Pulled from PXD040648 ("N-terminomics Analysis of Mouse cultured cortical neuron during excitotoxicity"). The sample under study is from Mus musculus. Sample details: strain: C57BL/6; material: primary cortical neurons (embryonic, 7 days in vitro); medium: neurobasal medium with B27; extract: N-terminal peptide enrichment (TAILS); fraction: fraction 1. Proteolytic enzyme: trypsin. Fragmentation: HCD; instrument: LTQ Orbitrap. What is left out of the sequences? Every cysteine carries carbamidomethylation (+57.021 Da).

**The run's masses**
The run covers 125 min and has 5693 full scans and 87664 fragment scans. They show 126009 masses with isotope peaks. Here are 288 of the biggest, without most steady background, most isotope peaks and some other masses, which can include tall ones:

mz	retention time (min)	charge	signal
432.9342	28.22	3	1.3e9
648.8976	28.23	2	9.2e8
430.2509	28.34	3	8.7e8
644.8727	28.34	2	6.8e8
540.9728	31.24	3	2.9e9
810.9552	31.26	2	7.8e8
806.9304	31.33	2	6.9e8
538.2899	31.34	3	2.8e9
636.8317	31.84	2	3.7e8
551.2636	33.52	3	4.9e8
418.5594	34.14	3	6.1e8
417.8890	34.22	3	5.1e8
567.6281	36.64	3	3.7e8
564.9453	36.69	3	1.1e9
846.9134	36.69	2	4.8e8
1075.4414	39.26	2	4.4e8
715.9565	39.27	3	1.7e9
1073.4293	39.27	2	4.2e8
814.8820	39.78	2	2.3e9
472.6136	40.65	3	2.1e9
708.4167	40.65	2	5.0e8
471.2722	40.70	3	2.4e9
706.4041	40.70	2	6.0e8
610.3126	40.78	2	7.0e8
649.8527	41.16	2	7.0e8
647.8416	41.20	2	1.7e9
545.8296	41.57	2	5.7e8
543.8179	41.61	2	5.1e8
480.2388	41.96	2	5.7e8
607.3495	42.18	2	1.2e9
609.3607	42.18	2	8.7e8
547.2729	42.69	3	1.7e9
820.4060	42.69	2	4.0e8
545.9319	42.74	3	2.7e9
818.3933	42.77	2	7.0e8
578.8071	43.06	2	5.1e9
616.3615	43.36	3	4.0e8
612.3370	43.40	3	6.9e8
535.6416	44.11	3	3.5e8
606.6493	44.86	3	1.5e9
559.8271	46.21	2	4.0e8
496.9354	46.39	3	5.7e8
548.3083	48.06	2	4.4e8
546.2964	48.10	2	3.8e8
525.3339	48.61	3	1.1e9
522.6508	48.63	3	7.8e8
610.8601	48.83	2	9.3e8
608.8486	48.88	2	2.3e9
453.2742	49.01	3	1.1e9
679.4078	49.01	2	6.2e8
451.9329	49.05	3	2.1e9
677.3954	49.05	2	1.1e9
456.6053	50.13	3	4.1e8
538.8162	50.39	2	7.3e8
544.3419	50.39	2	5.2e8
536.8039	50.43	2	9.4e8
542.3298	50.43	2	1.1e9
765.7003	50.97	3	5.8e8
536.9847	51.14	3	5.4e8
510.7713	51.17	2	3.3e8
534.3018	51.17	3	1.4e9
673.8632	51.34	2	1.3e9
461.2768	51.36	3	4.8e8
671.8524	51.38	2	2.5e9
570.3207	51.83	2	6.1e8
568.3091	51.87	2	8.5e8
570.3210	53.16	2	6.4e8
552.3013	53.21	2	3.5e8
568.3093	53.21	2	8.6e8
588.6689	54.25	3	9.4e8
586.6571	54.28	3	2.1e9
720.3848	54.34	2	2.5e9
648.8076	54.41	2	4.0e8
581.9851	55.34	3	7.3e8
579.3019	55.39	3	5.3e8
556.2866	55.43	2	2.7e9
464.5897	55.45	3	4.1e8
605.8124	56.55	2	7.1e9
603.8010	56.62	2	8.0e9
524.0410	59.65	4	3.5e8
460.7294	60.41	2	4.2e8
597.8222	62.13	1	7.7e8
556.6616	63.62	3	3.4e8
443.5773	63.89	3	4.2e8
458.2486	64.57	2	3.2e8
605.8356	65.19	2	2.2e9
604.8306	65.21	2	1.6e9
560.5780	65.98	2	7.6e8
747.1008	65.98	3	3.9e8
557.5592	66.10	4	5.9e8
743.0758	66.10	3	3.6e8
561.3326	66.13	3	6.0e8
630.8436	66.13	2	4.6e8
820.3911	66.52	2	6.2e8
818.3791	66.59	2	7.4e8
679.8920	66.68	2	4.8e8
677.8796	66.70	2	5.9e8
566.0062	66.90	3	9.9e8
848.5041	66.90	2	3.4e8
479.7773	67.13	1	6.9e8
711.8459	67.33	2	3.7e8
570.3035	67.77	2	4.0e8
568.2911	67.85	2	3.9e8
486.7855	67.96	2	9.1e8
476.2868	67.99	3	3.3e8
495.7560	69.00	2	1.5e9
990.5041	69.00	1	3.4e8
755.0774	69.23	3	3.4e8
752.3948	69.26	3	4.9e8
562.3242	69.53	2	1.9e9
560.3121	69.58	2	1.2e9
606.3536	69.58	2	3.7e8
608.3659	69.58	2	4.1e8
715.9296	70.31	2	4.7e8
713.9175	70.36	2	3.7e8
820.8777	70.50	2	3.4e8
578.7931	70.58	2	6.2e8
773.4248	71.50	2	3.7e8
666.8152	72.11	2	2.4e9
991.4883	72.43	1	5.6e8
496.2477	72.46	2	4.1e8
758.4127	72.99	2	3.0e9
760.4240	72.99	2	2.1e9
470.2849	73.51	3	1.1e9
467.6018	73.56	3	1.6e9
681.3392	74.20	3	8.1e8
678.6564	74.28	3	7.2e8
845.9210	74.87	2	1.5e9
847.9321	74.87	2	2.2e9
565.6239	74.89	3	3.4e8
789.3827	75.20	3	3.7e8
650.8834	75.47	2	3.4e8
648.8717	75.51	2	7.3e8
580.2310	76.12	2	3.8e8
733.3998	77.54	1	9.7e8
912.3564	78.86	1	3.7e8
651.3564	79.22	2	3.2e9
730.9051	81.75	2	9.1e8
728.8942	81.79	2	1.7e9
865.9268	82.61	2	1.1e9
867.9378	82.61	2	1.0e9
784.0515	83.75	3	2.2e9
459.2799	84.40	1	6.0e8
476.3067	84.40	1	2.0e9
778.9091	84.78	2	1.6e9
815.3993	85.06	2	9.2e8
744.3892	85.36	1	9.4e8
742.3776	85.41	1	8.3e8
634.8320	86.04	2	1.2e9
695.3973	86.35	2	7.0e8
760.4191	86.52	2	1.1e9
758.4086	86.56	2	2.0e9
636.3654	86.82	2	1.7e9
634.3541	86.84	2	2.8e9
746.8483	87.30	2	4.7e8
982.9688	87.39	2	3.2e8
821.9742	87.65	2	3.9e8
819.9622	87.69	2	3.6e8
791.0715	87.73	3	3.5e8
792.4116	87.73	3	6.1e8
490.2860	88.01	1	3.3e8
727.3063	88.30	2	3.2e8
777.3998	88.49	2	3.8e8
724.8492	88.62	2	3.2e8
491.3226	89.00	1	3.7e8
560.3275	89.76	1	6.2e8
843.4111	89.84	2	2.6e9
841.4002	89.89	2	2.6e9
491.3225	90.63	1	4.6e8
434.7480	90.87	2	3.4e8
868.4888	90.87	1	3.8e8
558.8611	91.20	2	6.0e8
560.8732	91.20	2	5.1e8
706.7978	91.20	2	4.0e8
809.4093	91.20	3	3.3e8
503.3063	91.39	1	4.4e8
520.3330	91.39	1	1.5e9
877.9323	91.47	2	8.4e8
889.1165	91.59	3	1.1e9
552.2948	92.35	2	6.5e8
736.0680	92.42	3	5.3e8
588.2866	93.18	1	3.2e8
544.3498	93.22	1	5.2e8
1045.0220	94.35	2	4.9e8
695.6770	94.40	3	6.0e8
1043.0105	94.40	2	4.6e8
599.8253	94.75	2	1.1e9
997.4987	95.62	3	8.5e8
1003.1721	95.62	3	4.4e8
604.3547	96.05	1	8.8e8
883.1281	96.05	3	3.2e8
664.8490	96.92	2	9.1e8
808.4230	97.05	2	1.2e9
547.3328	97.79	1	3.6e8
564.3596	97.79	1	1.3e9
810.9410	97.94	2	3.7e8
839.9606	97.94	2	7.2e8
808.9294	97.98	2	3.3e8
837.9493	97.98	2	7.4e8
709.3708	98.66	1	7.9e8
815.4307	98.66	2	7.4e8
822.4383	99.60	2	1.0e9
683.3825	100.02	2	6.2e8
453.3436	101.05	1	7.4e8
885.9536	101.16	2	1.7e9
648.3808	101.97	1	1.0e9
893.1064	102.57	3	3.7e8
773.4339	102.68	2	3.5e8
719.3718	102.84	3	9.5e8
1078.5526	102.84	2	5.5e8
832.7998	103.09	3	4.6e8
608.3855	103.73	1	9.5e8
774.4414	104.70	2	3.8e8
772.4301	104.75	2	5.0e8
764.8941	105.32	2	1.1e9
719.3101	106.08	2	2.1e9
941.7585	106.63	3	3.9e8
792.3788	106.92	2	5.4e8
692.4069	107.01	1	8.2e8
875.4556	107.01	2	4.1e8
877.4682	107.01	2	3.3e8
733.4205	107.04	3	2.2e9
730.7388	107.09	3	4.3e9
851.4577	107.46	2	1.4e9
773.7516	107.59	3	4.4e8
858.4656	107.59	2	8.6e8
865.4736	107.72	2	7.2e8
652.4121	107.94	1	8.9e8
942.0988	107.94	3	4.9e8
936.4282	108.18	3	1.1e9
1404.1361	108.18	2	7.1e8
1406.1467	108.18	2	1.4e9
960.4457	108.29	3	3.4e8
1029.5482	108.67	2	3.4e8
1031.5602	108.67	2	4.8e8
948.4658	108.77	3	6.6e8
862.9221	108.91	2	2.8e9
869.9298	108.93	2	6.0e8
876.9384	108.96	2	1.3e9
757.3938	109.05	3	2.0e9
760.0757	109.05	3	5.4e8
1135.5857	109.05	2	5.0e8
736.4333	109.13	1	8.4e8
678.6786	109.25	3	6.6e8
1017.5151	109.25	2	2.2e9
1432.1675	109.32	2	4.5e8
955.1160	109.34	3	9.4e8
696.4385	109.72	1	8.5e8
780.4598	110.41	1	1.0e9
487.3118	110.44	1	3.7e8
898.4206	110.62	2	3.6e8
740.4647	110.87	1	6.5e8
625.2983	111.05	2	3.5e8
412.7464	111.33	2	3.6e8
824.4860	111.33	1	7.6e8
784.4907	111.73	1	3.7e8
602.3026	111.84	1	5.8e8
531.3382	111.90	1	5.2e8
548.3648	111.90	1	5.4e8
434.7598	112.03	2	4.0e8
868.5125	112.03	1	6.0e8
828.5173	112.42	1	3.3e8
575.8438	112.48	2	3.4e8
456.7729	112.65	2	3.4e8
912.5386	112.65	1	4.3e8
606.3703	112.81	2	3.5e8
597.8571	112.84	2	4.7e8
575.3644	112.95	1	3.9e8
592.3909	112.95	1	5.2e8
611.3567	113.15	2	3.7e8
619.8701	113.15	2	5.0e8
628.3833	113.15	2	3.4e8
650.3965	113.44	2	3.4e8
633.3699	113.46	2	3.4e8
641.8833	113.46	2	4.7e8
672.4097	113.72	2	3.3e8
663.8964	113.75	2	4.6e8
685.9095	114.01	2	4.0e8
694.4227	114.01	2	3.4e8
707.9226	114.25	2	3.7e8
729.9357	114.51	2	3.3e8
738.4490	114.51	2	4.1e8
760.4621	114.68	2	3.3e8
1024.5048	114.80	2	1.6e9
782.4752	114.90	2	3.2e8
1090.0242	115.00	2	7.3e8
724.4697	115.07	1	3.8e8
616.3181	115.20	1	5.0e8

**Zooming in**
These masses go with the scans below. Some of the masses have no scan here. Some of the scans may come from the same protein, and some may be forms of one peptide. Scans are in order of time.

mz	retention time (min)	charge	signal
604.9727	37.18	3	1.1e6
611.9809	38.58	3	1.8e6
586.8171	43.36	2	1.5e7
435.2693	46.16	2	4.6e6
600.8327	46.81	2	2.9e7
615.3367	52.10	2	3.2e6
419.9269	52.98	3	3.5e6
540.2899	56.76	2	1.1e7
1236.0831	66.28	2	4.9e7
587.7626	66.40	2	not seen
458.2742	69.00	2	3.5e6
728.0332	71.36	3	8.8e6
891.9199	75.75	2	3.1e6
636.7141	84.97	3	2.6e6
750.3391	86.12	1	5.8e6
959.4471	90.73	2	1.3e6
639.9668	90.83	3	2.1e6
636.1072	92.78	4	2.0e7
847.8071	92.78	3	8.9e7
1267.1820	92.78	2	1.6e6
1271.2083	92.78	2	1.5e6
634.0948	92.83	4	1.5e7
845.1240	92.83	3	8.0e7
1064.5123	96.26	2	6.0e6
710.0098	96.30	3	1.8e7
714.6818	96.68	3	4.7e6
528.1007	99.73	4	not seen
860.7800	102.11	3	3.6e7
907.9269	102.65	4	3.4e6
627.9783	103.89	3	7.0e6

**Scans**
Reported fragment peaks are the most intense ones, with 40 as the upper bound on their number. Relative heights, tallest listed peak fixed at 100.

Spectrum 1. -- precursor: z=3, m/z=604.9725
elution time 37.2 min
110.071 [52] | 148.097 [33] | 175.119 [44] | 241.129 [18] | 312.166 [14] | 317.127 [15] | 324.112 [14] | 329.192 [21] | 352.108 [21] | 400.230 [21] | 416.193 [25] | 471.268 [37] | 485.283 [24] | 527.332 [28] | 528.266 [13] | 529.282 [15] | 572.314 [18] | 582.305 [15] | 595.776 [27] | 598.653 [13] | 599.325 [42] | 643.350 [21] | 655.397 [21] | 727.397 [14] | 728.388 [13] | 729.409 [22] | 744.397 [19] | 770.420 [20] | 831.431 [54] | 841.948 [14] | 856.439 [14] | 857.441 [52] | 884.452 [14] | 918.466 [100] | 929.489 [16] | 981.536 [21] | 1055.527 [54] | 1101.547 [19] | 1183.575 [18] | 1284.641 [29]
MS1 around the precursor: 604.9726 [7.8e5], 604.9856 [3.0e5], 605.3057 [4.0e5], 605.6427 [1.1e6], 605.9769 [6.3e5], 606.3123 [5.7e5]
Ions assigned: 175.119 -> y1; 485.283 -> y4; 572.314 -> y5; 643.350 -> y6; 744.397 -> y7; 831.431 -> y8; 918.466 -> y9; 1055.527 -> y10; 528.266 -> y10 2+; 1183.575 -> y11; 1284.641 -> y12; 416.193 -> b5; 529.282 -> b6; 317.127 -> internal GAGM; 110.071 -> imm H
Candidate: (me2)-AGAGMITQHSSTASPVNR
Confidence: 90%
Also possible: nothing close
Source protein: SAFB-like transcription modulator (Sltm, Q8CH25)

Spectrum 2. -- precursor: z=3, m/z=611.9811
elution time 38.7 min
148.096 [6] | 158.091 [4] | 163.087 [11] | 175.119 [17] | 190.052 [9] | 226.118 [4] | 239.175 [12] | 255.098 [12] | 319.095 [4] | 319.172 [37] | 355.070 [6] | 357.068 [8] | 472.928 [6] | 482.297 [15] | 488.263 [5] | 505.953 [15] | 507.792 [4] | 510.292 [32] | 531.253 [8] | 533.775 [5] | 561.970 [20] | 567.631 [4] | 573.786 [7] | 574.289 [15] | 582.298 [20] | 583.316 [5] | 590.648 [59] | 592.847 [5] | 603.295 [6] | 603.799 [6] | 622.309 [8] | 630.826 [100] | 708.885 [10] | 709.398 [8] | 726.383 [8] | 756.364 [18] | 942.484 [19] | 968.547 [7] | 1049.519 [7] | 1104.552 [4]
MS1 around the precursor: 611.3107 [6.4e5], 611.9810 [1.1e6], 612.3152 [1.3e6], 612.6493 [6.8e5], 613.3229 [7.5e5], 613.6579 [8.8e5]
Ions assigned: nothing assigned
Candidate: unidentified

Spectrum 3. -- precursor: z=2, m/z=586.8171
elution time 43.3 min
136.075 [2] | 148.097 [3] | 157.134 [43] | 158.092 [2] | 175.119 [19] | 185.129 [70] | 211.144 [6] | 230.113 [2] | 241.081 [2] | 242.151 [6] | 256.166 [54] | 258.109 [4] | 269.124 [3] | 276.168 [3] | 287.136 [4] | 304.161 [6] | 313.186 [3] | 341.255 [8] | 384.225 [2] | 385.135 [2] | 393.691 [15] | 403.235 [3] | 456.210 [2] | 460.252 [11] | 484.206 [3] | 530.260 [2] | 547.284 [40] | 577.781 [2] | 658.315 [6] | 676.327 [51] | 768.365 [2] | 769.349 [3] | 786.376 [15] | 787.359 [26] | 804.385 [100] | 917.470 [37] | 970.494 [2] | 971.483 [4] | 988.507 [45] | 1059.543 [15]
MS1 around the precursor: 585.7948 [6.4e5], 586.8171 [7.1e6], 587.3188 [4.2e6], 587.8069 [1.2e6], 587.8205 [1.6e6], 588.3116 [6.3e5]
Ions assigned: 175.119 -> y1; 304.161 -> y2; 403.235 -> y3; 460.252 -> y4; 547.284 -> y5; 676.327 -> y6; 804.385 -> y7; 917.470 -> y8; 988.507 -> y9; 1059.543 -> y10; 185.129 -> b2; 256.166 -> b3; 158.092 -> y1-NH3; 287.136 -> y2-NH3; 530.260 -> y5-NH3; 658.315 -> y6-H2O; 786.376 -> y7-H2O; 787.359 -> y7-NH3; 393.691 -> y7-H2O 2+; 970.494 -> y9-H2O; 971.483 -> y9-NH3; 157.134 -> a2; 230.113 -> internal QE-CO; 242.151 -> internal IQ; 258.109 -> internal QE; 313.186 -> internal AIQ; 384.225 -> internal AAIQ
Candidate: LAAIQESGVER
Confidence: 99%
Also possible: nothing close
Source protein: Proteasome subunit beta type-6 (Psmb6, Q60692)

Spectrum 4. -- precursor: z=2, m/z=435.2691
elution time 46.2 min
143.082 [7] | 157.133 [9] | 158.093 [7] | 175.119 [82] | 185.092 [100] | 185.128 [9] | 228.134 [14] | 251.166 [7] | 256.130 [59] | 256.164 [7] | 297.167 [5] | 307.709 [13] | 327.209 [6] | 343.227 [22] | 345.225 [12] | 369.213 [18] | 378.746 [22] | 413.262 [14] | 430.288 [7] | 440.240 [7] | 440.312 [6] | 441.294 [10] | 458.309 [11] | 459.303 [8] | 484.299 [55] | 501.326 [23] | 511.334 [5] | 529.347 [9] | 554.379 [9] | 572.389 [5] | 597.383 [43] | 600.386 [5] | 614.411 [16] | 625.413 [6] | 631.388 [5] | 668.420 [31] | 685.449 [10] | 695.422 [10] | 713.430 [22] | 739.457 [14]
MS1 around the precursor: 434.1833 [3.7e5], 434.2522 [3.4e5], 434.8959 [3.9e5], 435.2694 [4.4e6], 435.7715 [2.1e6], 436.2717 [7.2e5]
Ions assigned: 175.119 -> y1; 430.288 -> y3; 501.326 -> y4; 251.166 -> y4 2+; 614.411 -> y5; 307.709 -> y5 2+; 685.449 -> y6; 343.227 -> y6 2+; 378.746 -> y7 2+; 185.092 -> b2; 256.130 -> b3; 369.213 -> b4; 695.422 -> b7; 158.093 -> y1-NH3; 413.262 -> y3-NH3; 484.299 -> y4-NH3; 597.383 -> y5-NH3; 668.420 -> y6-NH3; 739.457 -> y7-NH3; 228.134 -> a3; 143.082 -> internal AA; 157.133 -> internal AL-CO; 185.128 -> internal AL; 256.164 -> internal AAL
Candidate: (ac)-AAALAVRR
Confidence: 99%
Also possible: nothing close
Source protein: Proteasome subunit beta type-6 (Psmb6, Q60692)

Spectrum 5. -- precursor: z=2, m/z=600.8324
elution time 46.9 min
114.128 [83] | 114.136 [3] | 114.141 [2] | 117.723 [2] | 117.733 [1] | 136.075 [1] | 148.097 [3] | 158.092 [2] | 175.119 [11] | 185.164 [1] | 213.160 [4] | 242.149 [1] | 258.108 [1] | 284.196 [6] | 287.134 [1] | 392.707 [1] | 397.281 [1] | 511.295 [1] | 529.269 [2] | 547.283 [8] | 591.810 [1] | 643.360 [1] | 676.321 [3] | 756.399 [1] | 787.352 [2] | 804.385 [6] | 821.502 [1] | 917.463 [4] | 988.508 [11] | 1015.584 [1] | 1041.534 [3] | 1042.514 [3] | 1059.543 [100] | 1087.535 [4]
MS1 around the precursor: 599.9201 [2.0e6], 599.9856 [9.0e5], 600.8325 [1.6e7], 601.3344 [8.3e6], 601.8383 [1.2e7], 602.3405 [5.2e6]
Against scan 3, the neutral mass is about 28.03 Da heavier. Recurring here: scan 3's y1, y5, y6, y7, y8, y9 and y10. Moved by the same mass: that scan's b2 to 213.160, b3 to 284.196.
Ions assigned: 175.119 -> y1; 547.283 -> y5; 676.321 -> y6; 804.385 -> y7; 917.463 -> y8; 988.508 -> y9; 1059.543 -> y10; 213.160 -> b2; 284.196 -> b3; 397.281 -> b4; 158.092 -> y1-NH3; 287.134 -> y2-NH3; 529.269 -> y5-H2O; 787.352 -> y7-NH3; 1041.534 -> y10-H2O; 1042.514 -> y10-NH3; 114.128 -> a1; 185.164 -> a2; 242.149 -> internal IQ; 258.108 -> internal QE
Candidate: (me2)-LAAIQESGVER
Confidence: 90%
Also possible: nothing close
Source protein: Proteasome subunit beta type-6 (Psmb6, Q60692)

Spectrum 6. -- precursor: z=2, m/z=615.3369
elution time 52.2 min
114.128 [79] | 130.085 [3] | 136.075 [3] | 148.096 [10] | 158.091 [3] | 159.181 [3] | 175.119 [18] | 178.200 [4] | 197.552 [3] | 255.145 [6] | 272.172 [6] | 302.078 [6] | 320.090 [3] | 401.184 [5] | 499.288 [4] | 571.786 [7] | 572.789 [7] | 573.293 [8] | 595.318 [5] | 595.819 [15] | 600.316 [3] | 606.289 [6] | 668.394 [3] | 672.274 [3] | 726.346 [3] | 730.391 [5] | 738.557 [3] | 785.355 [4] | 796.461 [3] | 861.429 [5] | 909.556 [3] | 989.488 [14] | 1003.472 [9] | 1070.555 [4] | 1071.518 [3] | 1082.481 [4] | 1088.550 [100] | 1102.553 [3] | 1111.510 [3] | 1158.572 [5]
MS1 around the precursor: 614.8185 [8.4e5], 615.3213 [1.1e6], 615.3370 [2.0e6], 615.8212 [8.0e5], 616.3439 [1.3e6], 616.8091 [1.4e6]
Ions assigned: 175.119 -> y1; 272.172 -> y2; 730.391 -> y7; 861.429 -> y8; 989.488 -> y9; 1088.550 -> y10; 158.091 -> y1-NH3; 255.145 -> y2-NH3; 1070.555 -> y10-H2O; 1071.518 -> y10-NH3; 114.128 -> a1
Candidate: (me2)-IVQMSGNSLPR
Confidence: 90%
Also possible: nothing close
Source protein: SAFB-like transcription modulator (Sltm, Q8CH25)

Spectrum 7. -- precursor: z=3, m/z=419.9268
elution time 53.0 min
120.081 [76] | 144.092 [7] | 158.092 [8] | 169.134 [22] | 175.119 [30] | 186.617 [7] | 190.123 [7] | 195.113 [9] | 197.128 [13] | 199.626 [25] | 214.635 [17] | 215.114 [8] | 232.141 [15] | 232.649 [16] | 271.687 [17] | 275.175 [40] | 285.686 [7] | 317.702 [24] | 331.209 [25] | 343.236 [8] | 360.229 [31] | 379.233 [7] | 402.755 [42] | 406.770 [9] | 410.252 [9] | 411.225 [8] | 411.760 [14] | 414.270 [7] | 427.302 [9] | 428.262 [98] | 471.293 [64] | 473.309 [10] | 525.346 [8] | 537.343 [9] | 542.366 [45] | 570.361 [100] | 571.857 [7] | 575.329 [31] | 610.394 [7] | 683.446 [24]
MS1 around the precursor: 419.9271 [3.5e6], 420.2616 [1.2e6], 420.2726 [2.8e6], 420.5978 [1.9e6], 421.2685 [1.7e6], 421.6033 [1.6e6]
Ions assigned: 175.119 -> y1; 232.141 -> y2; 331.209 -> y3; 428.262 -> y4; 214.635 -> y4 2+; 575.329 -> y5; 571.857 -> y11 2+; 343.236 -> b3; 414.270 -> b4; 471.293 -> b5; 570.361 -> b6; 285.686 -> b6 2+; 683.446 -> b7; 158.092 -> y1-NH3; 215.114 -> y2-NH3; 410.252 -> y4-H2O; 542.366 -> a6; 169.134 -> internal PV-CO; 197.128 -> internal PV; 360.229 -> internal VIF; 120.081 -> imm F
Candidate: (me2)-SAK(me2)AGVIFPVGR
Confidence: 90%
Also possible: nothing close
Source protein: Core histone macro-H2A.1 (Macroh2a1, Q9QZQ8)

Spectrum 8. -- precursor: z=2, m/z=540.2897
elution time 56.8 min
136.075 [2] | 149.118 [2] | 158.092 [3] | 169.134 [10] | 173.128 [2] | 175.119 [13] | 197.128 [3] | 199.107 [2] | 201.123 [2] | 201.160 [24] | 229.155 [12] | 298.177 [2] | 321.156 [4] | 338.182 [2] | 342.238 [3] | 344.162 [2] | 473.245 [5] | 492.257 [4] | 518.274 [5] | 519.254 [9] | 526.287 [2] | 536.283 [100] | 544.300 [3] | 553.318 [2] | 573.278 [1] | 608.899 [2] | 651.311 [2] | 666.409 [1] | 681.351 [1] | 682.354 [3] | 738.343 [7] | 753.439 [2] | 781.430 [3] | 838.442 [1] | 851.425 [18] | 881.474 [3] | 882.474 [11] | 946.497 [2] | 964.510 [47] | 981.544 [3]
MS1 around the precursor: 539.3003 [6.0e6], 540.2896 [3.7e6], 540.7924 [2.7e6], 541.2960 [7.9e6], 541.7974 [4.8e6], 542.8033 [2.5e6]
Ions assigned: 175.119 -> y1; 338.182 -> y2; 536.283 -> y4; 651.311 -> y5; 738.343 -> y6; 851.425 -> y7; 964.510 -> y8; 229.155 -> b2; 342.238 -> b3; 544.300 -> b5; 158.092 -> y1-NH3; 321.156 -> y2-NH3; 518.274 -> y4-H2O; 519.254 -> y4-NH3; 946.497 -> y8-H2O; 526.287 -> b5-H2O; 201.160 -> a2; 173.128 -> internal LS-CO; 199.107 -> internal PT; 201.123 -> internal LS; 136.075 -> imm Y
Candidate: (me2)-SLLSDPTYR
Confidence: 90%
Also possible: nothing close
Source protein: Stress-induced-phosphoprotein 1 (Stip1, Q60864)

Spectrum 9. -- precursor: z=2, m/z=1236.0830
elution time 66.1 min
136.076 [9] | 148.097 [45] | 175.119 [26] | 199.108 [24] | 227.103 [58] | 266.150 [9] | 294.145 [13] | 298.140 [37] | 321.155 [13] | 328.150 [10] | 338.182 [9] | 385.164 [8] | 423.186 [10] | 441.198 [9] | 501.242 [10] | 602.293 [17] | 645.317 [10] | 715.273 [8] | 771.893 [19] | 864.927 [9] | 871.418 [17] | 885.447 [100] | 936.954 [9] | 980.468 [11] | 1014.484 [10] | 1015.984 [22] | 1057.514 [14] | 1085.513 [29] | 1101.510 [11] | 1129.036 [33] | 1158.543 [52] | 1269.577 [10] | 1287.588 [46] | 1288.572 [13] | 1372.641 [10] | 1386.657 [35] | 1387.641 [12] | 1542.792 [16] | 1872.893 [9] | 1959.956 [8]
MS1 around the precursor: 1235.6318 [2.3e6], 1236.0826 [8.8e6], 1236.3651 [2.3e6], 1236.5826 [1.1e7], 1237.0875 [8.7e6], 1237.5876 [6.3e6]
Ions assigned: 175.119 -> y1; 338.182 -> y2; 501.242 -> y3; 602.293 -> y4; 885.447 -> y7; 1014.484 -> y8; 1101.510 -> y9; 1158.543 -> y10; 1287.588 -> y11; 1386.657 -> y12; 1085.513 -> b11; 321.155 -> y2-NH3; 1269.577 -> y11-H2O; 1057.514 -> a11; 199.108 -> internal TP; 227.103 -> internal PE; 298.140 -> internal PEA; 328.150 -> internal TPE; 136.076 -> imm Y
Candidate: ATPEASGSGEK(but)VEGSEPSVTYYR
Confidence: 40%
Also possible: nothing close
Source protein: Cytochrome b5 type B (Cyb5b, Q9CQX2), if the peptide is right

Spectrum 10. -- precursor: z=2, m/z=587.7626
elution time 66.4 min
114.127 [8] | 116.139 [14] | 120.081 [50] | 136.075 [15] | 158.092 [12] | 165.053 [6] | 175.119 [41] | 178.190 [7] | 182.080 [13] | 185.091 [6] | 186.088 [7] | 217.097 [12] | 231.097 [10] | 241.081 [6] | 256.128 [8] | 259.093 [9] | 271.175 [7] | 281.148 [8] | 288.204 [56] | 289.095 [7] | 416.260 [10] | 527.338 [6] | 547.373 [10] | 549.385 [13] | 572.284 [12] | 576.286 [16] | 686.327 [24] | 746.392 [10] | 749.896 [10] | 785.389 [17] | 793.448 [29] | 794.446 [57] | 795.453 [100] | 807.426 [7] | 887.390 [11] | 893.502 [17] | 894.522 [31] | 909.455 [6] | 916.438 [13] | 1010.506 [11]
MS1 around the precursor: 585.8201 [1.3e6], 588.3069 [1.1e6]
Ions assigned: 175.119 -> y1; 572.284 -> y4; 686.327 -> y5; 785.389 -> y6; 916.438 -> y7; 259.093 -> b2; 158.092 -> y1-NH3; 241.081 -> b2-H2O; 231.097 -> a2; 120.081 -> imm F; 136.075 -> imm Y
Candidate: EEMVNYFSR
Confidence: 99%
Also possible: nothing close
Source protein: N-alpha-acetyltransferase 35, NatC auxiliary subunit (Naa35, Q6PHQ8)

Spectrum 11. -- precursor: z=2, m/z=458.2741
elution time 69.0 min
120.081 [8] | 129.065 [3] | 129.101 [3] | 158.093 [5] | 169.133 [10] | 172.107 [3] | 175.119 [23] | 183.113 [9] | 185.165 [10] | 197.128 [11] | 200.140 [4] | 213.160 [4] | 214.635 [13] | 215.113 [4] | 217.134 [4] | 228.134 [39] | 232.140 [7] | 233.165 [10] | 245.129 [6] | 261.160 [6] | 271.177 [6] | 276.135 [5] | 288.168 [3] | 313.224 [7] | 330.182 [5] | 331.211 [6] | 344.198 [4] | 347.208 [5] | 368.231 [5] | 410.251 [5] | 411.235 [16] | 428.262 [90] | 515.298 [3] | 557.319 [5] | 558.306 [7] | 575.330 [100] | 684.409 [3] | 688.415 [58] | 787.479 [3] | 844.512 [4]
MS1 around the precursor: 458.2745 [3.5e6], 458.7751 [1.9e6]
Against scan 7, this peptide measures about 342.22 Da lighter. The peaks in common include that scan's y1, y2, y3, y4, y4 2+ and y5. Shifted by that mass: that scan's b5 to 129.065 (b2 here), b6 to 228.134 (b3 here).
Ions assigned: 175.119 -> y1; 232.140 -> y2; 331.211 -> y3; 428.262 -> y4; 214.635 -> y4 2+; 575.330 -> y5; 288.168 -> y5 2+; 688.415 -> y6; 787.479 -> y7; 844.512 -> y8; 129.065 -> b2; 228.134 -> b3; 684.409 -> b7; 158.093 -> y1-NH3; 215.113 -> y2-NH3; 410.251 -> y4-H2O; 411.235 -> y4-NH3; 558.306 -> y5-NH3; 200.140 -> a3; 169.133 -> internal PV-CO; 185.165 -> internal VI-CO; 197.128 -> internal PV; 213.160 -> internal VI; 217.134 -> internal FP-CO; 233.165 -> internal IF-CO; 245.129 -> internal FP; 261.160 -> internal IF; 344.198 -> internal FPV; 120.081 -> imm F
Candidate: AGVIFPVGR
Confidence: 99%
Also possible: nothing close
Source protein: Core histone macro-H2A.1 (Macroh2a1, Q9QZQ8) (or a close relative)

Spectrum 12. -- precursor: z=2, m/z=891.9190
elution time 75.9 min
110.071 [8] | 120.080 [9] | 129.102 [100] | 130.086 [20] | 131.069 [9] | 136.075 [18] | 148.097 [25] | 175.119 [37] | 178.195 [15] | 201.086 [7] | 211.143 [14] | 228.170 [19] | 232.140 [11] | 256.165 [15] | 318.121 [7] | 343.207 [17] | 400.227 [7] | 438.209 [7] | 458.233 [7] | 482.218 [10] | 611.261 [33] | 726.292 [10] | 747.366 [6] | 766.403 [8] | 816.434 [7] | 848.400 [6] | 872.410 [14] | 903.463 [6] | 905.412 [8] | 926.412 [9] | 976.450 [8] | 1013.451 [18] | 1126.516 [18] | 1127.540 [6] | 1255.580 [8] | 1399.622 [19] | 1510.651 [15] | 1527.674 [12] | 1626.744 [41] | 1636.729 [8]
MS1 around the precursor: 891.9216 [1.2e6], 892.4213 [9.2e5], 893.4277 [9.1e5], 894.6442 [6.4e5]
Ions assigned: 175.119 -> y1; 482.218 -> y3; 611.261 -> y4; 726.292 -> y5; 926.412 -> y7; 1013.451 -> y8; 1126.516 -> y9; 1255.580 -> y10; 1399.622 -> y12; 1527.674 -> y13; 1626.744 -> y14; 256.165 -> b2; 318.121 -> y2-NH3; 1510.651 -> y13-NH3; 129.102 -> a1; 228.170 -> a2; 120.080 -> imm F
Candidate: (me2)-QVQGSEISSIDEFCR
Confidence: 90%
Also possible: nothing close
Source protein: Vacuolar protein sorting-associated protein 28 homolog (Vps28, Q9D1C8)

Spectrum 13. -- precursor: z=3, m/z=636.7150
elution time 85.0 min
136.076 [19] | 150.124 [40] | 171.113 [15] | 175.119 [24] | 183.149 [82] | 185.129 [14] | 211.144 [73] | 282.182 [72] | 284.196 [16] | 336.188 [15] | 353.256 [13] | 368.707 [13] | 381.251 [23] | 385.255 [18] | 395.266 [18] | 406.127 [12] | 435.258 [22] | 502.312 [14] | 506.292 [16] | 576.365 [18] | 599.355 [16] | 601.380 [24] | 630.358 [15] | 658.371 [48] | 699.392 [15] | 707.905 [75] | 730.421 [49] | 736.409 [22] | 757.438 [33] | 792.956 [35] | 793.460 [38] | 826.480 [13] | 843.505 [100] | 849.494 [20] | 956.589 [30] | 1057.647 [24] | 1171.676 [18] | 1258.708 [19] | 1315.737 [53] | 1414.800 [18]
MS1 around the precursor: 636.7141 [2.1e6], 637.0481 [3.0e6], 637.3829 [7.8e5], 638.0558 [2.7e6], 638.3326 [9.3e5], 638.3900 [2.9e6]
Ions assigned: 175.119 -> y1; 502.312 -> y4; 601.380 -> y5; 730.421 -> y6; 843.505 -> y7; 956.589 -> y8; 1057.647 -> y9; 1171.676 -> y10; 1258.708 -> y11; 1315.737 -> y12; 658.371 -> y12 2+; 1414.800 -> y13; 707.905 -> y13 2+; 757.438 -> y14 2+; 792.956 -> y15 2+; 849.494 -> y16 2+; 211.144 -> b2; 395.266 -> b4; 826.480 -> y7-NH3; 699.392 -> y13-NH3 2+; 183.149 -> a2; 171.113 -> internal AV; 185.129 -> internal LA; 282.182 -> internal PLA; 284.196 -> internal LAV; 381.251 -> internal PLAV; 793.460 -> y15 2+ M+1
Candidate: LPLAVVGSNTIIEVNGK(me2)R
Confidence: 85%
Also possible: nothing close
Source protein: Septin (Septin7, E9Q1G8)

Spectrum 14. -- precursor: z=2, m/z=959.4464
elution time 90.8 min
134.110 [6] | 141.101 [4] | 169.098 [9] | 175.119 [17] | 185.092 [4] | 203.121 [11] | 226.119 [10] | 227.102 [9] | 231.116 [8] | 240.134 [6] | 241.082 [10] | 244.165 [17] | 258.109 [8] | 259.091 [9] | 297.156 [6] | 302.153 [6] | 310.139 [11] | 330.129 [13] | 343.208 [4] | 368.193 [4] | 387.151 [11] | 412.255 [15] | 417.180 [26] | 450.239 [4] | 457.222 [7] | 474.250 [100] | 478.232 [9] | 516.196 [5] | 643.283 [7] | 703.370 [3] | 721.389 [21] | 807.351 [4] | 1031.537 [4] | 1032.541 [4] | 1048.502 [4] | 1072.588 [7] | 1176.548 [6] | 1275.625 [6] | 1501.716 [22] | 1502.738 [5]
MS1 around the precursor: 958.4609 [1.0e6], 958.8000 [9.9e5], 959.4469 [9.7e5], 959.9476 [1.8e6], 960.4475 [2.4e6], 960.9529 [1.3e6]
Ions assigned: 175.119 -> y1; 474.250 -> y4; 807.351 -> y7; 1048.502 -> y9; 1176.548 -> y10; 1275.625 -> y11; 1501.716 -> y13; 231.116 -> b2; 302.153 -> b3; 417.180 -> b4; 643.283 -> b6; 457.222 -> y4-NH3; 203.121 -> a2; 141.101 -> internal PA-CO; 169.098 -> internal PA; 227.102 -> internal PE
Candidate: (me2)-AMADPEVQQIMSDPAMR
Confidence: 90%
Also possible: nothing close
Source protein: Stress-induced-phosphoprotein 1 (Stip1, Q60864)

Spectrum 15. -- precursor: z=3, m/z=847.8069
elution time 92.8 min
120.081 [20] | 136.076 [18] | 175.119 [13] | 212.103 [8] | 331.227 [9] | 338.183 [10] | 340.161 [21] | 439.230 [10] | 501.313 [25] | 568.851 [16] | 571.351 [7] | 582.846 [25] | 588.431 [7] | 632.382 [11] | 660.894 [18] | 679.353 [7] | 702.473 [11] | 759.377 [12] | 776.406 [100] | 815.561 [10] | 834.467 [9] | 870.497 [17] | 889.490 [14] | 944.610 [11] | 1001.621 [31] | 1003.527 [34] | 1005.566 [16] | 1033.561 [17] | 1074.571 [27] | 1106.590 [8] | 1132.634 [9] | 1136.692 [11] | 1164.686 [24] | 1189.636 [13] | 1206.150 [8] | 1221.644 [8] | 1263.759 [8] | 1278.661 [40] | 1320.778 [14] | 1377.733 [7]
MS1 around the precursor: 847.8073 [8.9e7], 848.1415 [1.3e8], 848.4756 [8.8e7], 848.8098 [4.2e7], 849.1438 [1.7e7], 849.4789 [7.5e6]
Ions assigned: 175.119 -> y1; 338.183 -> y2; 679.353 -> y5; 776.406 -> y6; 889.490 -> y7; 1003.527 -> y8; 1074.571 -> y9; 1221.644 -> y10; 1278.661 -> y11; 1377.733 -> y12; 331.227 -> b3; 588.431 -> b5; 702.473 -> b6; 815.561 -> b7; 944.610 -> b8; 1001.621 -> b9; 501.313 -> b9 2+; 1164.686 -> b10; 582.846 -> b10 2+; 1263.759 -> b11; 632.382 -> b11 2+; 1320.778 -> b12; 660.894 -> b12 2+; 759.377 -> y6-NH3; 1136.692 -> a10; 212.103 -> internal PN; 340.161 -> internal PNQ; 439.230 -> internal NLPN; 120.081 -> imm F; 136.076 -> imm Y
Candidate: (me2+4)-VAQPK(me2+4)NLEGYVGFANLPNQVYR
Confidence: 90%
Also possible: nothing close
Source protein: Septin (Septin7, E9Q1G8)

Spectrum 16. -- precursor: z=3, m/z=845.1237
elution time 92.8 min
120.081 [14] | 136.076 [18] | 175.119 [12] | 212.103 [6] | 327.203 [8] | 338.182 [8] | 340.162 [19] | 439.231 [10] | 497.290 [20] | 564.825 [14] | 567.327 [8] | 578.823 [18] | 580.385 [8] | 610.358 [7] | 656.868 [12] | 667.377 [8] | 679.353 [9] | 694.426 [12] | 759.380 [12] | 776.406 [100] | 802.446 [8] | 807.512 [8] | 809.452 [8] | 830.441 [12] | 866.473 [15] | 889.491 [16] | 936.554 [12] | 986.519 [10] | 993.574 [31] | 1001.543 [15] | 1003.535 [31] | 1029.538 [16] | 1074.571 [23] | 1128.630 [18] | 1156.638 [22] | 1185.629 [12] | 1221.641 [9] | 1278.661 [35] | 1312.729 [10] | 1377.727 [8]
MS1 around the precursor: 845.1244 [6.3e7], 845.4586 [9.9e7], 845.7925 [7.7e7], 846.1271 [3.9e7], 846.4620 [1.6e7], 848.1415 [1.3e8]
Compared with scan 15, this peptide measures about 8.05 Da lighter. Recurring here: that scan's y5, y6, y7, y8, y9, y10, y11 and y12. Shifted by that mass: that scan's b5 to 580.385, b6 to 694.426, b7 to 807.512, b8 to 936.554, b9 to 993.574.
Ions assigned: 175.119 -> y1; 338.182 -> y2; 679.353 -> y5; 776.406 -> y6; 889.491 -> y7; 1003.535 -> y8; 1074.571 -> y9; 1221.641 -> y10; 1278.661 -> y11; 1377.727 -> y12; 327.203 -> b3; 580.385 -> b5; 694.426 -> b6; 807.512 -> b7; 936.554 -> b8; 993.574 -> b9; 497.290 -> b9 2+; 1156.638 -> b10; 578.823 -> b10 2+; 1312.729 -> b12; 656.868 -> b12 2+; 759.380 -> y6-NH3; 212.103 -> internal PN; 340.162 -> internal PNQ; 439.231 -> internal NLPN; 610.358 -> internal PK(me2)NLE; 667.377 -> internal PK(me2)NLEG; 120.081 -> imm F; 136.076 -> imm Y
Candidate: (me2)-VAQPK(me2)NLEGYVGFANLPNQVYR
Confidence: 90%
Also possible: nothing close
Source protein: Septin (Septin7, E9Q1G8)

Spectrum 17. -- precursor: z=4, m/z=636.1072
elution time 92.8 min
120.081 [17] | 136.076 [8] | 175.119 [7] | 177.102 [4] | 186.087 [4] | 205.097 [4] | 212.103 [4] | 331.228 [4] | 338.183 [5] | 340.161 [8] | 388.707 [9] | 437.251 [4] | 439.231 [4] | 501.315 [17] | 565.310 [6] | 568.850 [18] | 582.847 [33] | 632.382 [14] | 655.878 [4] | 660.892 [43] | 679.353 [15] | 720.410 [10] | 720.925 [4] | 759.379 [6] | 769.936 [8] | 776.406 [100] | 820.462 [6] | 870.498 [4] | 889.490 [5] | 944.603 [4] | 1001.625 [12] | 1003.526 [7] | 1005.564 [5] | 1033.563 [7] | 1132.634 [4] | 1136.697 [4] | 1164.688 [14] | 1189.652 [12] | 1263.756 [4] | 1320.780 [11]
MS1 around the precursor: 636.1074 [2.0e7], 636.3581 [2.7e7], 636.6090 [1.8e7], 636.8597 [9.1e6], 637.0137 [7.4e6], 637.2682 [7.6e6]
Same neutral mass as scan 15, at another charge and at about the same time. Recurring here: that scan's b12, b12 2+, y1, y2, y5, y6, y7 and y8.
Ions assigned: 175.119 -> y1; 338.183 -> y2; 437.251 -> y3; 565.310 -> y4; 679.353 -> y5; 776.406 -> y6; 388.707 -> y6 2+; 889.490 -> y7; 1003.526 -> y8; 331.228 -> b3; 944.603 -> b8; 1001.625 -> b9; 501.315 -> b9 2+; 1164.688 -> b10; 582.847 -> b10 2+; 1263.756 -> b11; 632.382 -> b11 2+; 1320.780 -> b12; 660.892 -> b12 2+; 759.379 -> y6-NH3; 1136.697 -> a10; 177.102 -> internal GF-CO; 186.087 -> internal AN; 205.097 -> internal GF; 212.103 -> internal PN; 340.161 -> internal PNQ; 439.231 -> internal NLPN; 120.081 -> imm F; 136.076 -> imm Y
Candidate: (me2+4)-VAQPK(me2+4)NLEGYVGFANLPNQVYR
Confidence: 90%
Also possible: nothing close
Source protein: Septin (Septin7, E9Q1G8)

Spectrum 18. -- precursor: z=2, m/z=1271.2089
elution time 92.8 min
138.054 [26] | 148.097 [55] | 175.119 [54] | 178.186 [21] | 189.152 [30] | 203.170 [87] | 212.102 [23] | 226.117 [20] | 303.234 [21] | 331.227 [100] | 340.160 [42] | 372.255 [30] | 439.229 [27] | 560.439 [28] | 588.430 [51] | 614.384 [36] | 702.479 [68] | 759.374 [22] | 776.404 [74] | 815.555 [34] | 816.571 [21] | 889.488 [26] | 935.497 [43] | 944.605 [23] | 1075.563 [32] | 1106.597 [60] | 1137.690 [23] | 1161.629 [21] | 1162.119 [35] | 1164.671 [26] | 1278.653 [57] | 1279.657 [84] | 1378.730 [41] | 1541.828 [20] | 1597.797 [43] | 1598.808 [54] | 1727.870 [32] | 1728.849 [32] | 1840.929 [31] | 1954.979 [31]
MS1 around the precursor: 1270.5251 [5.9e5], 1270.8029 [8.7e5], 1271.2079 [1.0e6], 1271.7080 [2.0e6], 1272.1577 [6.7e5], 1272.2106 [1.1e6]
The same neutral mass as scan 17, in a different charge state and at about the same time. The peaks in common include scan 17's b3, b8, b10, y1, y6 and y7.
Ions assigned: 175.119 -> y1; 776.404 -> y6; 889.488 -> y7; 1278.653 -> y11; 1597.797 -> y14; 203.170 -> b2; 331.227 -> b3; 588.430 -> b5; 702.479 -> b6; 815.555 -> b7; 944.605 -> b8; 1164.671 -> b10; 759.374 -> y6-NH3; 1161.629 -> y20-NH3 2+; 303.234 -> a3; 560.439 -> a5; 212.102 -> internal PN; 226.117 -> internal QP; 340.160 -> internal PNQ; 372.255 -> internal PK(me2+4)N; 439.229 -> internal NLPN; 614.384 -> internal PK(me2+4)NLE; 1279.657 -> y11 M+1; 1598.808 -> y14 M+1
Candidate: (me2+4)-VAQPK(me2+4)NLEGYVGFANLPNQVYR
Confidence: 90%
Also possible: nothing close
Source protein: Septin (Septin7, E9Q1G8)

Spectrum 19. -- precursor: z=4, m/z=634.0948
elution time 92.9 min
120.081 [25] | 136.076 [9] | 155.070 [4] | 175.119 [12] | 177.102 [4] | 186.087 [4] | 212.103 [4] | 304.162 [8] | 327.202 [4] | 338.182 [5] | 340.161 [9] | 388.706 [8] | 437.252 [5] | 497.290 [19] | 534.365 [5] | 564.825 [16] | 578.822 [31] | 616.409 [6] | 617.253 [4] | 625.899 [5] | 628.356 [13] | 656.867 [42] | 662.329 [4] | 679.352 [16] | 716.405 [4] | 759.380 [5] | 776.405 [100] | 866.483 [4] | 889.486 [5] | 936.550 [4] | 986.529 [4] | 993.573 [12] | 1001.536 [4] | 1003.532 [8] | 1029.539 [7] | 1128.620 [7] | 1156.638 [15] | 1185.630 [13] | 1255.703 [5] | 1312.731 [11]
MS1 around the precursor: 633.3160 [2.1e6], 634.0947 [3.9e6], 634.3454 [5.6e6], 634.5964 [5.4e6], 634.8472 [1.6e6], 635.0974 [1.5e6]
The same neutral mass as scan 16, at another charge and at about the same time. The peaks in common include that scan's b12, b12 2+, y1, y2, y5, y6, y7 and y8.
Ions assigned: 175.119 -> y1; 338.182 -> y2; 437.252 -> y3; 679.352 -> y5; 776.405 -> y6; 388.706 -> y6 2+; 889.486 -> y7; 1003.532 -> y8; 327.202 -> b3; 936.550 -> b8; 993.573 -> b9; 497.290 -> b9 2+; 1156.638 -> b10; 578.822 -> b10 2+; 1255.703 -> b11; 628.356 -> b11 2+; 1312.731 -> b12; 656.867 -> b12 2+; 662.329 -> y5-NH3; 759.380 -> y6-NH3; 186.087 -> internal AN; 212.103 -> internal PN; 340.161 -> internal PNQ; 120.081 -> imm F; 136.076 -> imm Y
Candidate: (me2)-VAQPK(me2)NLEGYVGFANLPNQVYR
Confidence: 90%
Also possible: nothing close
Source protein: Septin (Septin7, E9Q1G8)

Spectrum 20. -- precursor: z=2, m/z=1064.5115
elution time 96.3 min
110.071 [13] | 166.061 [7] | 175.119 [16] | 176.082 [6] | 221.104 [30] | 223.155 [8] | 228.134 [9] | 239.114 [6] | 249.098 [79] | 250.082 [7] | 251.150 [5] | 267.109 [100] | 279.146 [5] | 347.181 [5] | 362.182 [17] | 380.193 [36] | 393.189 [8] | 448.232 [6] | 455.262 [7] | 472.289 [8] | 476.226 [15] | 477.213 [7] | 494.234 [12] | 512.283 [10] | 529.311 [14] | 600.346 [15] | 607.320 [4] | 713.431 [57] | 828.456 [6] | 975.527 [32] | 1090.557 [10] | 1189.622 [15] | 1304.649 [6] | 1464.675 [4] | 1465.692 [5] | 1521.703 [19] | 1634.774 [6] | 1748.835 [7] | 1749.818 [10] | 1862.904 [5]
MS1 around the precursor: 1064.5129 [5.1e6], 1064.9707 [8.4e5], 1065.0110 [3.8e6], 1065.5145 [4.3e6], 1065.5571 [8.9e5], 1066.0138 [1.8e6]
Ions assigned: 175.119 -> y1; 472.289 -> y4; 529.311 -> y5; 600.346 -> y6; 713.431 -> y7; 828.456 -> y8; 975.527 -> y9; 1090.557 -> y10; 1189.622 -> y11; 1304.649 -> y12; 1464.675 -> y13; 1521.703 -> y14; 1634.774 -> y15; 1748.835 -> y16; 267.109 -> b2; 380.193 -> b3; 494.234 -> b4; 607.320 -> b5; 455.262 -> y4-NH3; 512.283 -> y5-NH3; 249.098 -> b2-H2O; 362.182 -> b3-H2O; 476.226 -> b4-H2O; 477.213 -> b4-NH3; 239.114 -> a2; 223.155 -> internal HI-CO; 228.134 -> internal IN; 251.150 -> internal HI; 110.071 -> imm H
Candidate: EHINLGCDVDFDIAGPSIR
Confidence: 99%
Also possible: nothing close
Source protein: Non-selective voltage-gated ion channel VDAC1 (Vdac1, Q60932)

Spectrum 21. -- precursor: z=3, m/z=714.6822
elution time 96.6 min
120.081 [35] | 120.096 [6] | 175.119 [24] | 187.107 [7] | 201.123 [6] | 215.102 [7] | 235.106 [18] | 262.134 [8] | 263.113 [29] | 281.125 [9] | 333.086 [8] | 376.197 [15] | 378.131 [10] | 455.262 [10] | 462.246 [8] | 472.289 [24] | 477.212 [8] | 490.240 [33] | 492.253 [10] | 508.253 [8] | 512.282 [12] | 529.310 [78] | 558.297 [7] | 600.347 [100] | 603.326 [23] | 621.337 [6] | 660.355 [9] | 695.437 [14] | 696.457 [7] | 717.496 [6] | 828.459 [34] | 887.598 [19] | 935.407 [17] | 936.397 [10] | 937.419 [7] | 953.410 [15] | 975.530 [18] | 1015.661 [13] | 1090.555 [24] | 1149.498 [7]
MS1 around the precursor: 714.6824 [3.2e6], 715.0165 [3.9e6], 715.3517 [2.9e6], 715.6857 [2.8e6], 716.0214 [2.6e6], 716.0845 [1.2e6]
Against scan 20, this peptide measures about 14.02 Da heavier. The peaks in common include that scan's y1, y4, y5, y6, y8, y9 and y10. Shifted by that mass: scan 20's b2 to 281.125, b4 to 508.253, b5 to 621.337.
Ions assigned: 175.119 -> y1; 472.289 -> y4; 529.310 -> y5; 600.347 -> y6; 828.459 -> y8; 975.530 -> y9; 1090.555 -> y10; 281.125 -> b2; 508.253 -> b4; 621.337 -> b5; 953.410 -> b8; 477.212 -> b8 2+; 455.262 -> y4-NH3; 512.282 -> y5-NH3; 263.113 -> b2-H2O; 376.197 -> b3-H2O; 490.240 -> b4-H2O; 603.326 -> b5-H2O; 935.407 -> b8-H2O; 936.397 -> b8-NH3; 1149.498 -> b10-H2O; 187.107 -> internal DV-CO; 201.123 -> internal SI; 215.102 -> internal DV; 333.086 -> internal GCD; 378.131 -> internal DFD; 120.081 -> imm F
Candidate: E(me)HINLGCDVDFDIAGPSIR
Confidence: 90%
Also possible: nothing close
Source protein: Non-selective voltage-gated ion channel VDAC1 (Vdac1, Q60932)

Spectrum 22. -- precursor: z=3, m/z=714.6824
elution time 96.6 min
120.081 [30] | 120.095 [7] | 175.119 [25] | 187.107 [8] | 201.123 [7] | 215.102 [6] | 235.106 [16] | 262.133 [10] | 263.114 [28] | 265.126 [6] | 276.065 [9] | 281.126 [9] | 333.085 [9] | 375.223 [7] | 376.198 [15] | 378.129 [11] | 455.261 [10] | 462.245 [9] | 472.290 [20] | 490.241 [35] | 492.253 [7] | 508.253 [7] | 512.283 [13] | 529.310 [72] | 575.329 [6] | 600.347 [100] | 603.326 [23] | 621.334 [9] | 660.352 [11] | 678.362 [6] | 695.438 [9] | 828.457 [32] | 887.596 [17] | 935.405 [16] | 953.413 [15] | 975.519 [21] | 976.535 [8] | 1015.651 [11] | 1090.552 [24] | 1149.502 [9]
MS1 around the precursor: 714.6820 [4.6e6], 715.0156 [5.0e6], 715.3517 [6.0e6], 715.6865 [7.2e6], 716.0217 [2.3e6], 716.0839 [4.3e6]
Same precursor as scan 21 and at about the same time. Recurring here: that scan's b8, y1, y4, y5, y6, y8, y9 and y10.
Ions assigned: 175.119 -> y1; 472.290 -> y4; 529.310 -> y5; 600.347 -> y6; 828.457 -> y8; 975.519 -> y9; 1090.552 -> y10; 281.126 -> b2; 508.253 -> b4; 621.334 -> b5; 678.362 -> b6; 953.413 -> b8; 455.261 -> y4-NH3; 512.283 -> y5-NH3; 263.114 -> b2-H2O; 376.198 -> b3-H2O; 490.241 -> b4-H2O; 603.326 -> b5-H2O; 660.352 -> b6-H2O; 935.405 -> b8-H2O; 1149.502 -> b10-H2O; 187.107 -> internal DV-CO; 201.123 -> internal SI; 215.102 -> internal DV; 276.065 -> internal CD; 333.085 -> internal GCD; 378.129 -> internal DFD; 120.081 -> imm F
Candidate: E(me)HINLGCDVDFDIAGPSIR
Confidence: 90%
Also possible: nothing close
Source protein: Non-selective voltage-gated ion channel VDAC1 (Vdac1, Q60932)

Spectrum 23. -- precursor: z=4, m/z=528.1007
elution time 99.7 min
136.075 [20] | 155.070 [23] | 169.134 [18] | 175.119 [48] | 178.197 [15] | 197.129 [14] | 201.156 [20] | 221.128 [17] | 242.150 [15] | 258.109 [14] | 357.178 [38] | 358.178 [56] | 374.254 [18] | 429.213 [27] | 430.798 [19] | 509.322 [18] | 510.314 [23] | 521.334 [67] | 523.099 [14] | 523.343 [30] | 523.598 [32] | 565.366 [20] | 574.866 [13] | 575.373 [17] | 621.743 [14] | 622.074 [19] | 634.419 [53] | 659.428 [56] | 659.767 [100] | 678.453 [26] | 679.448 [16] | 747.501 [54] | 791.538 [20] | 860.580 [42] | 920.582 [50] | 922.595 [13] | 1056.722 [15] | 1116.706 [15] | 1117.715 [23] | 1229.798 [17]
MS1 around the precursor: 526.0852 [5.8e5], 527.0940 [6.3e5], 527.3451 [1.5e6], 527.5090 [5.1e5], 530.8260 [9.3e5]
Ions assigned: 175.119 -> y1; 521.334 -> y4; 634.419 -> y5; 747.501 -> y6; 374.254 -> y6 2+; 860.580 -> y7; 430.798 -> y7 2+; 1056.722 -> y9; 621.743 -> y15 3+; 659.428 -> y16 3+; 523.598 -> precursor-H2O 4+; 565.366 -> internal LQYK(me2+4); 136.075 -> imm Y; 622.074 -> y15 3+ M+1; 659.767 -> y16 3+ M+1
Candidate: (me2+4)-TLQYK(me2+4)LLEPVLLLGK(me2+4)ER
Confidence: 90%
Also possible: nothing close
Source protein: Small ribosomal subunit protein uS9 (Rps16, P14131)

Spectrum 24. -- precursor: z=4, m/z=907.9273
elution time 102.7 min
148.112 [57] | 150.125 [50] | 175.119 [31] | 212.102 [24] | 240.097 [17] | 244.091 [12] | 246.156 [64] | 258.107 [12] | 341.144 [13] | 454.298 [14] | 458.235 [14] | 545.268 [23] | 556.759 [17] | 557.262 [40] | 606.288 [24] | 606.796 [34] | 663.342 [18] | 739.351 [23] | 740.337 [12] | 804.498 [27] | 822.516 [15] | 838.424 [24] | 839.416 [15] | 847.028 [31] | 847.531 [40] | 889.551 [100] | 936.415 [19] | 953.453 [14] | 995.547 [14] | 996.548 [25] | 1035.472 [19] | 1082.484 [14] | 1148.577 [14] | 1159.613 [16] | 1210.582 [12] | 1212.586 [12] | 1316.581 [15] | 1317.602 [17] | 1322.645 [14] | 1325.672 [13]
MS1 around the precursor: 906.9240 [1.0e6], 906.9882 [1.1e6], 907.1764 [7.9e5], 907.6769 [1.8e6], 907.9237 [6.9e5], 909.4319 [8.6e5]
Ions assigned: 175.119 -> y1; 246.156 -> y2; 458.235 -> y4; 545.268 -> y5; 739.351 -> y7; 838.424 -> y8; 953.453 -> y9; 1082.484 -> y10; 1316.581 -> y12; 936.415 -> y9-NH3; 212.102 -> internal PGG; 244.091 -> internal GGE; 258.107 -> internal ADA; 341.144 -> internal PGGE
Candidate: (me2+4)-FLSEHPGGEEVLLEQAGADATESFEDVGHSPDAR
Confidence: 40%
Also possible: nothing close
Source protein: Cytochrome b5 type B (Cyb5b, Q9CQX2), if the peptide is right

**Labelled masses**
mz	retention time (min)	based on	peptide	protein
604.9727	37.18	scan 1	(me2)-AGAGMITQHSSTASPVNR	Sltm
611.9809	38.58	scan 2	unassigned	-
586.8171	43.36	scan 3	LAAIQESGVER	Psmb6
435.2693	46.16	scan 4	(ac)-AAALAVRR	Psmb6
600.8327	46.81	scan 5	(me2)-LAAIQESGVER	Psmb6
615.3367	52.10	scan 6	(me2)-IVQMSGNSLPR	Sltm
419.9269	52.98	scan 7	(me2)-SAK(me2)AGVIFPVGR	Macroh2a1
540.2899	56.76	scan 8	(me2)-SLLSDPTYR	Stip1
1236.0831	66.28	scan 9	ATPEASGSGEK(but)VEGSEPSVTYYR (only a guess)	Cyb5b, if the peptide is right
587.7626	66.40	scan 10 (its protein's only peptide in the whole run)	EEMVNYFSR	Naa35 (rests on one peptide)
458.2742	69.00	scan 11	AGVIFPVGR	Macroh2a1 (or a close relative)
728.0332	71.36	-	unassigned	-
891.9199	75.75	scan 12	(me2)-QVQGSEISSIDEFCR	Vps28
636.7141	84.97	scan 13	LPLAVVGSNTIIEVNGK(me2)R	Septin7
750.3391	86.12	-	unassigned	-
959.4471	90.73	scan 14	(me2)-AMADPEVQQIMSDPAMR	Stip1
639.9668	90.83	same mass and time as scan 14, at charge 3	(me2)-AMADPEVQQIMSDPAMR	Stip1
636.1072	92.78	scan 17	(me2+4)-VAQPK(me2+4)NLEGYVGFANLPNQVYR	Septin7
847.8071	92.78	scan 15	(me2+4)-VAQPK(me2+4)NLEGYVGFANLPNQVYR	Septin7
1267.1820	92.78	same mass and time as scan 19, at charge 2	(me2)-VAQPK(me2)NLEGYVGFANLPNQVYR	Septin7
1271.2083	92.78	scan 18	(me2+4)-VAQPK(me2+4)NLEGYVGFANLPNQVYR	Septin7
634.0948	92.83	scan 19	(me2)-VAQPK(me2)NLEGYVGFANLPNQVYR	Septin7
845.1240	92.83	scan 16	(me2)-VAQPK(me2)NLEGYVGFANLPNQVYR	Septin7
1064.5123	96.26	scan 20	EHINLGCDVDFDIAGPSIR	Vdac1
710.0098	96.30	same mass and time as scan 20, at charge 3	EHINLGCDVDFDIAGPSIR	Vdac1
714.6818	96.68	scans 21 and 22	E(me)HINLGCDVDFDIAGPSIR	Vdac1
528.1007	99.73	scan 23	(me2+4)-TLQYK(me2+4)LLEPVLLLGK(me2+4)ER	Rps16
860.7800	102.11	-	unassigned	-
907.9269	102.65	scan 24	(me2+4)-FLSEHPGGEEVLLEQAGADATESFEDVGHSPDAR (only a guess)	Cyb5b, if the peptide is right
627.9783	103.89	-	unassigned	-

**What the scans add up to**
- Scans 1 and 6: 2 peptides of SAFB-like transcription modulator (Sltm, Q8CH25). These scans cover residues 986-1014 of its 1031 residues.
- Scans 3, 4 and 5: 2 peptides of Proteasome subunit beta type-6 (Psmb6, Q60692). These scans cover residues 2-9 and 209-219 of its 238 residues.
- Scans 7 and 11: 2 peptides of Core histone macro-H2A.1 (Macroh2a1, Q9QZQ8). These scans cover residues 16-27 of its 369 residues. 1 of the peptides could also come from a close relative.
- Scans 8 and 14: 2 peptides of Stress-induced-phosphoprotein 1 (Stip1, Q60864). These scans cover residues 145-153 and 489-505 of its 543 residues.
- Scans 13, 15, 16, 17, 18 and 19: 2 peptides of Septin (Septin7, E9Q1G8). These scans cover residues 21-42 and 244-261 of its 437 residues.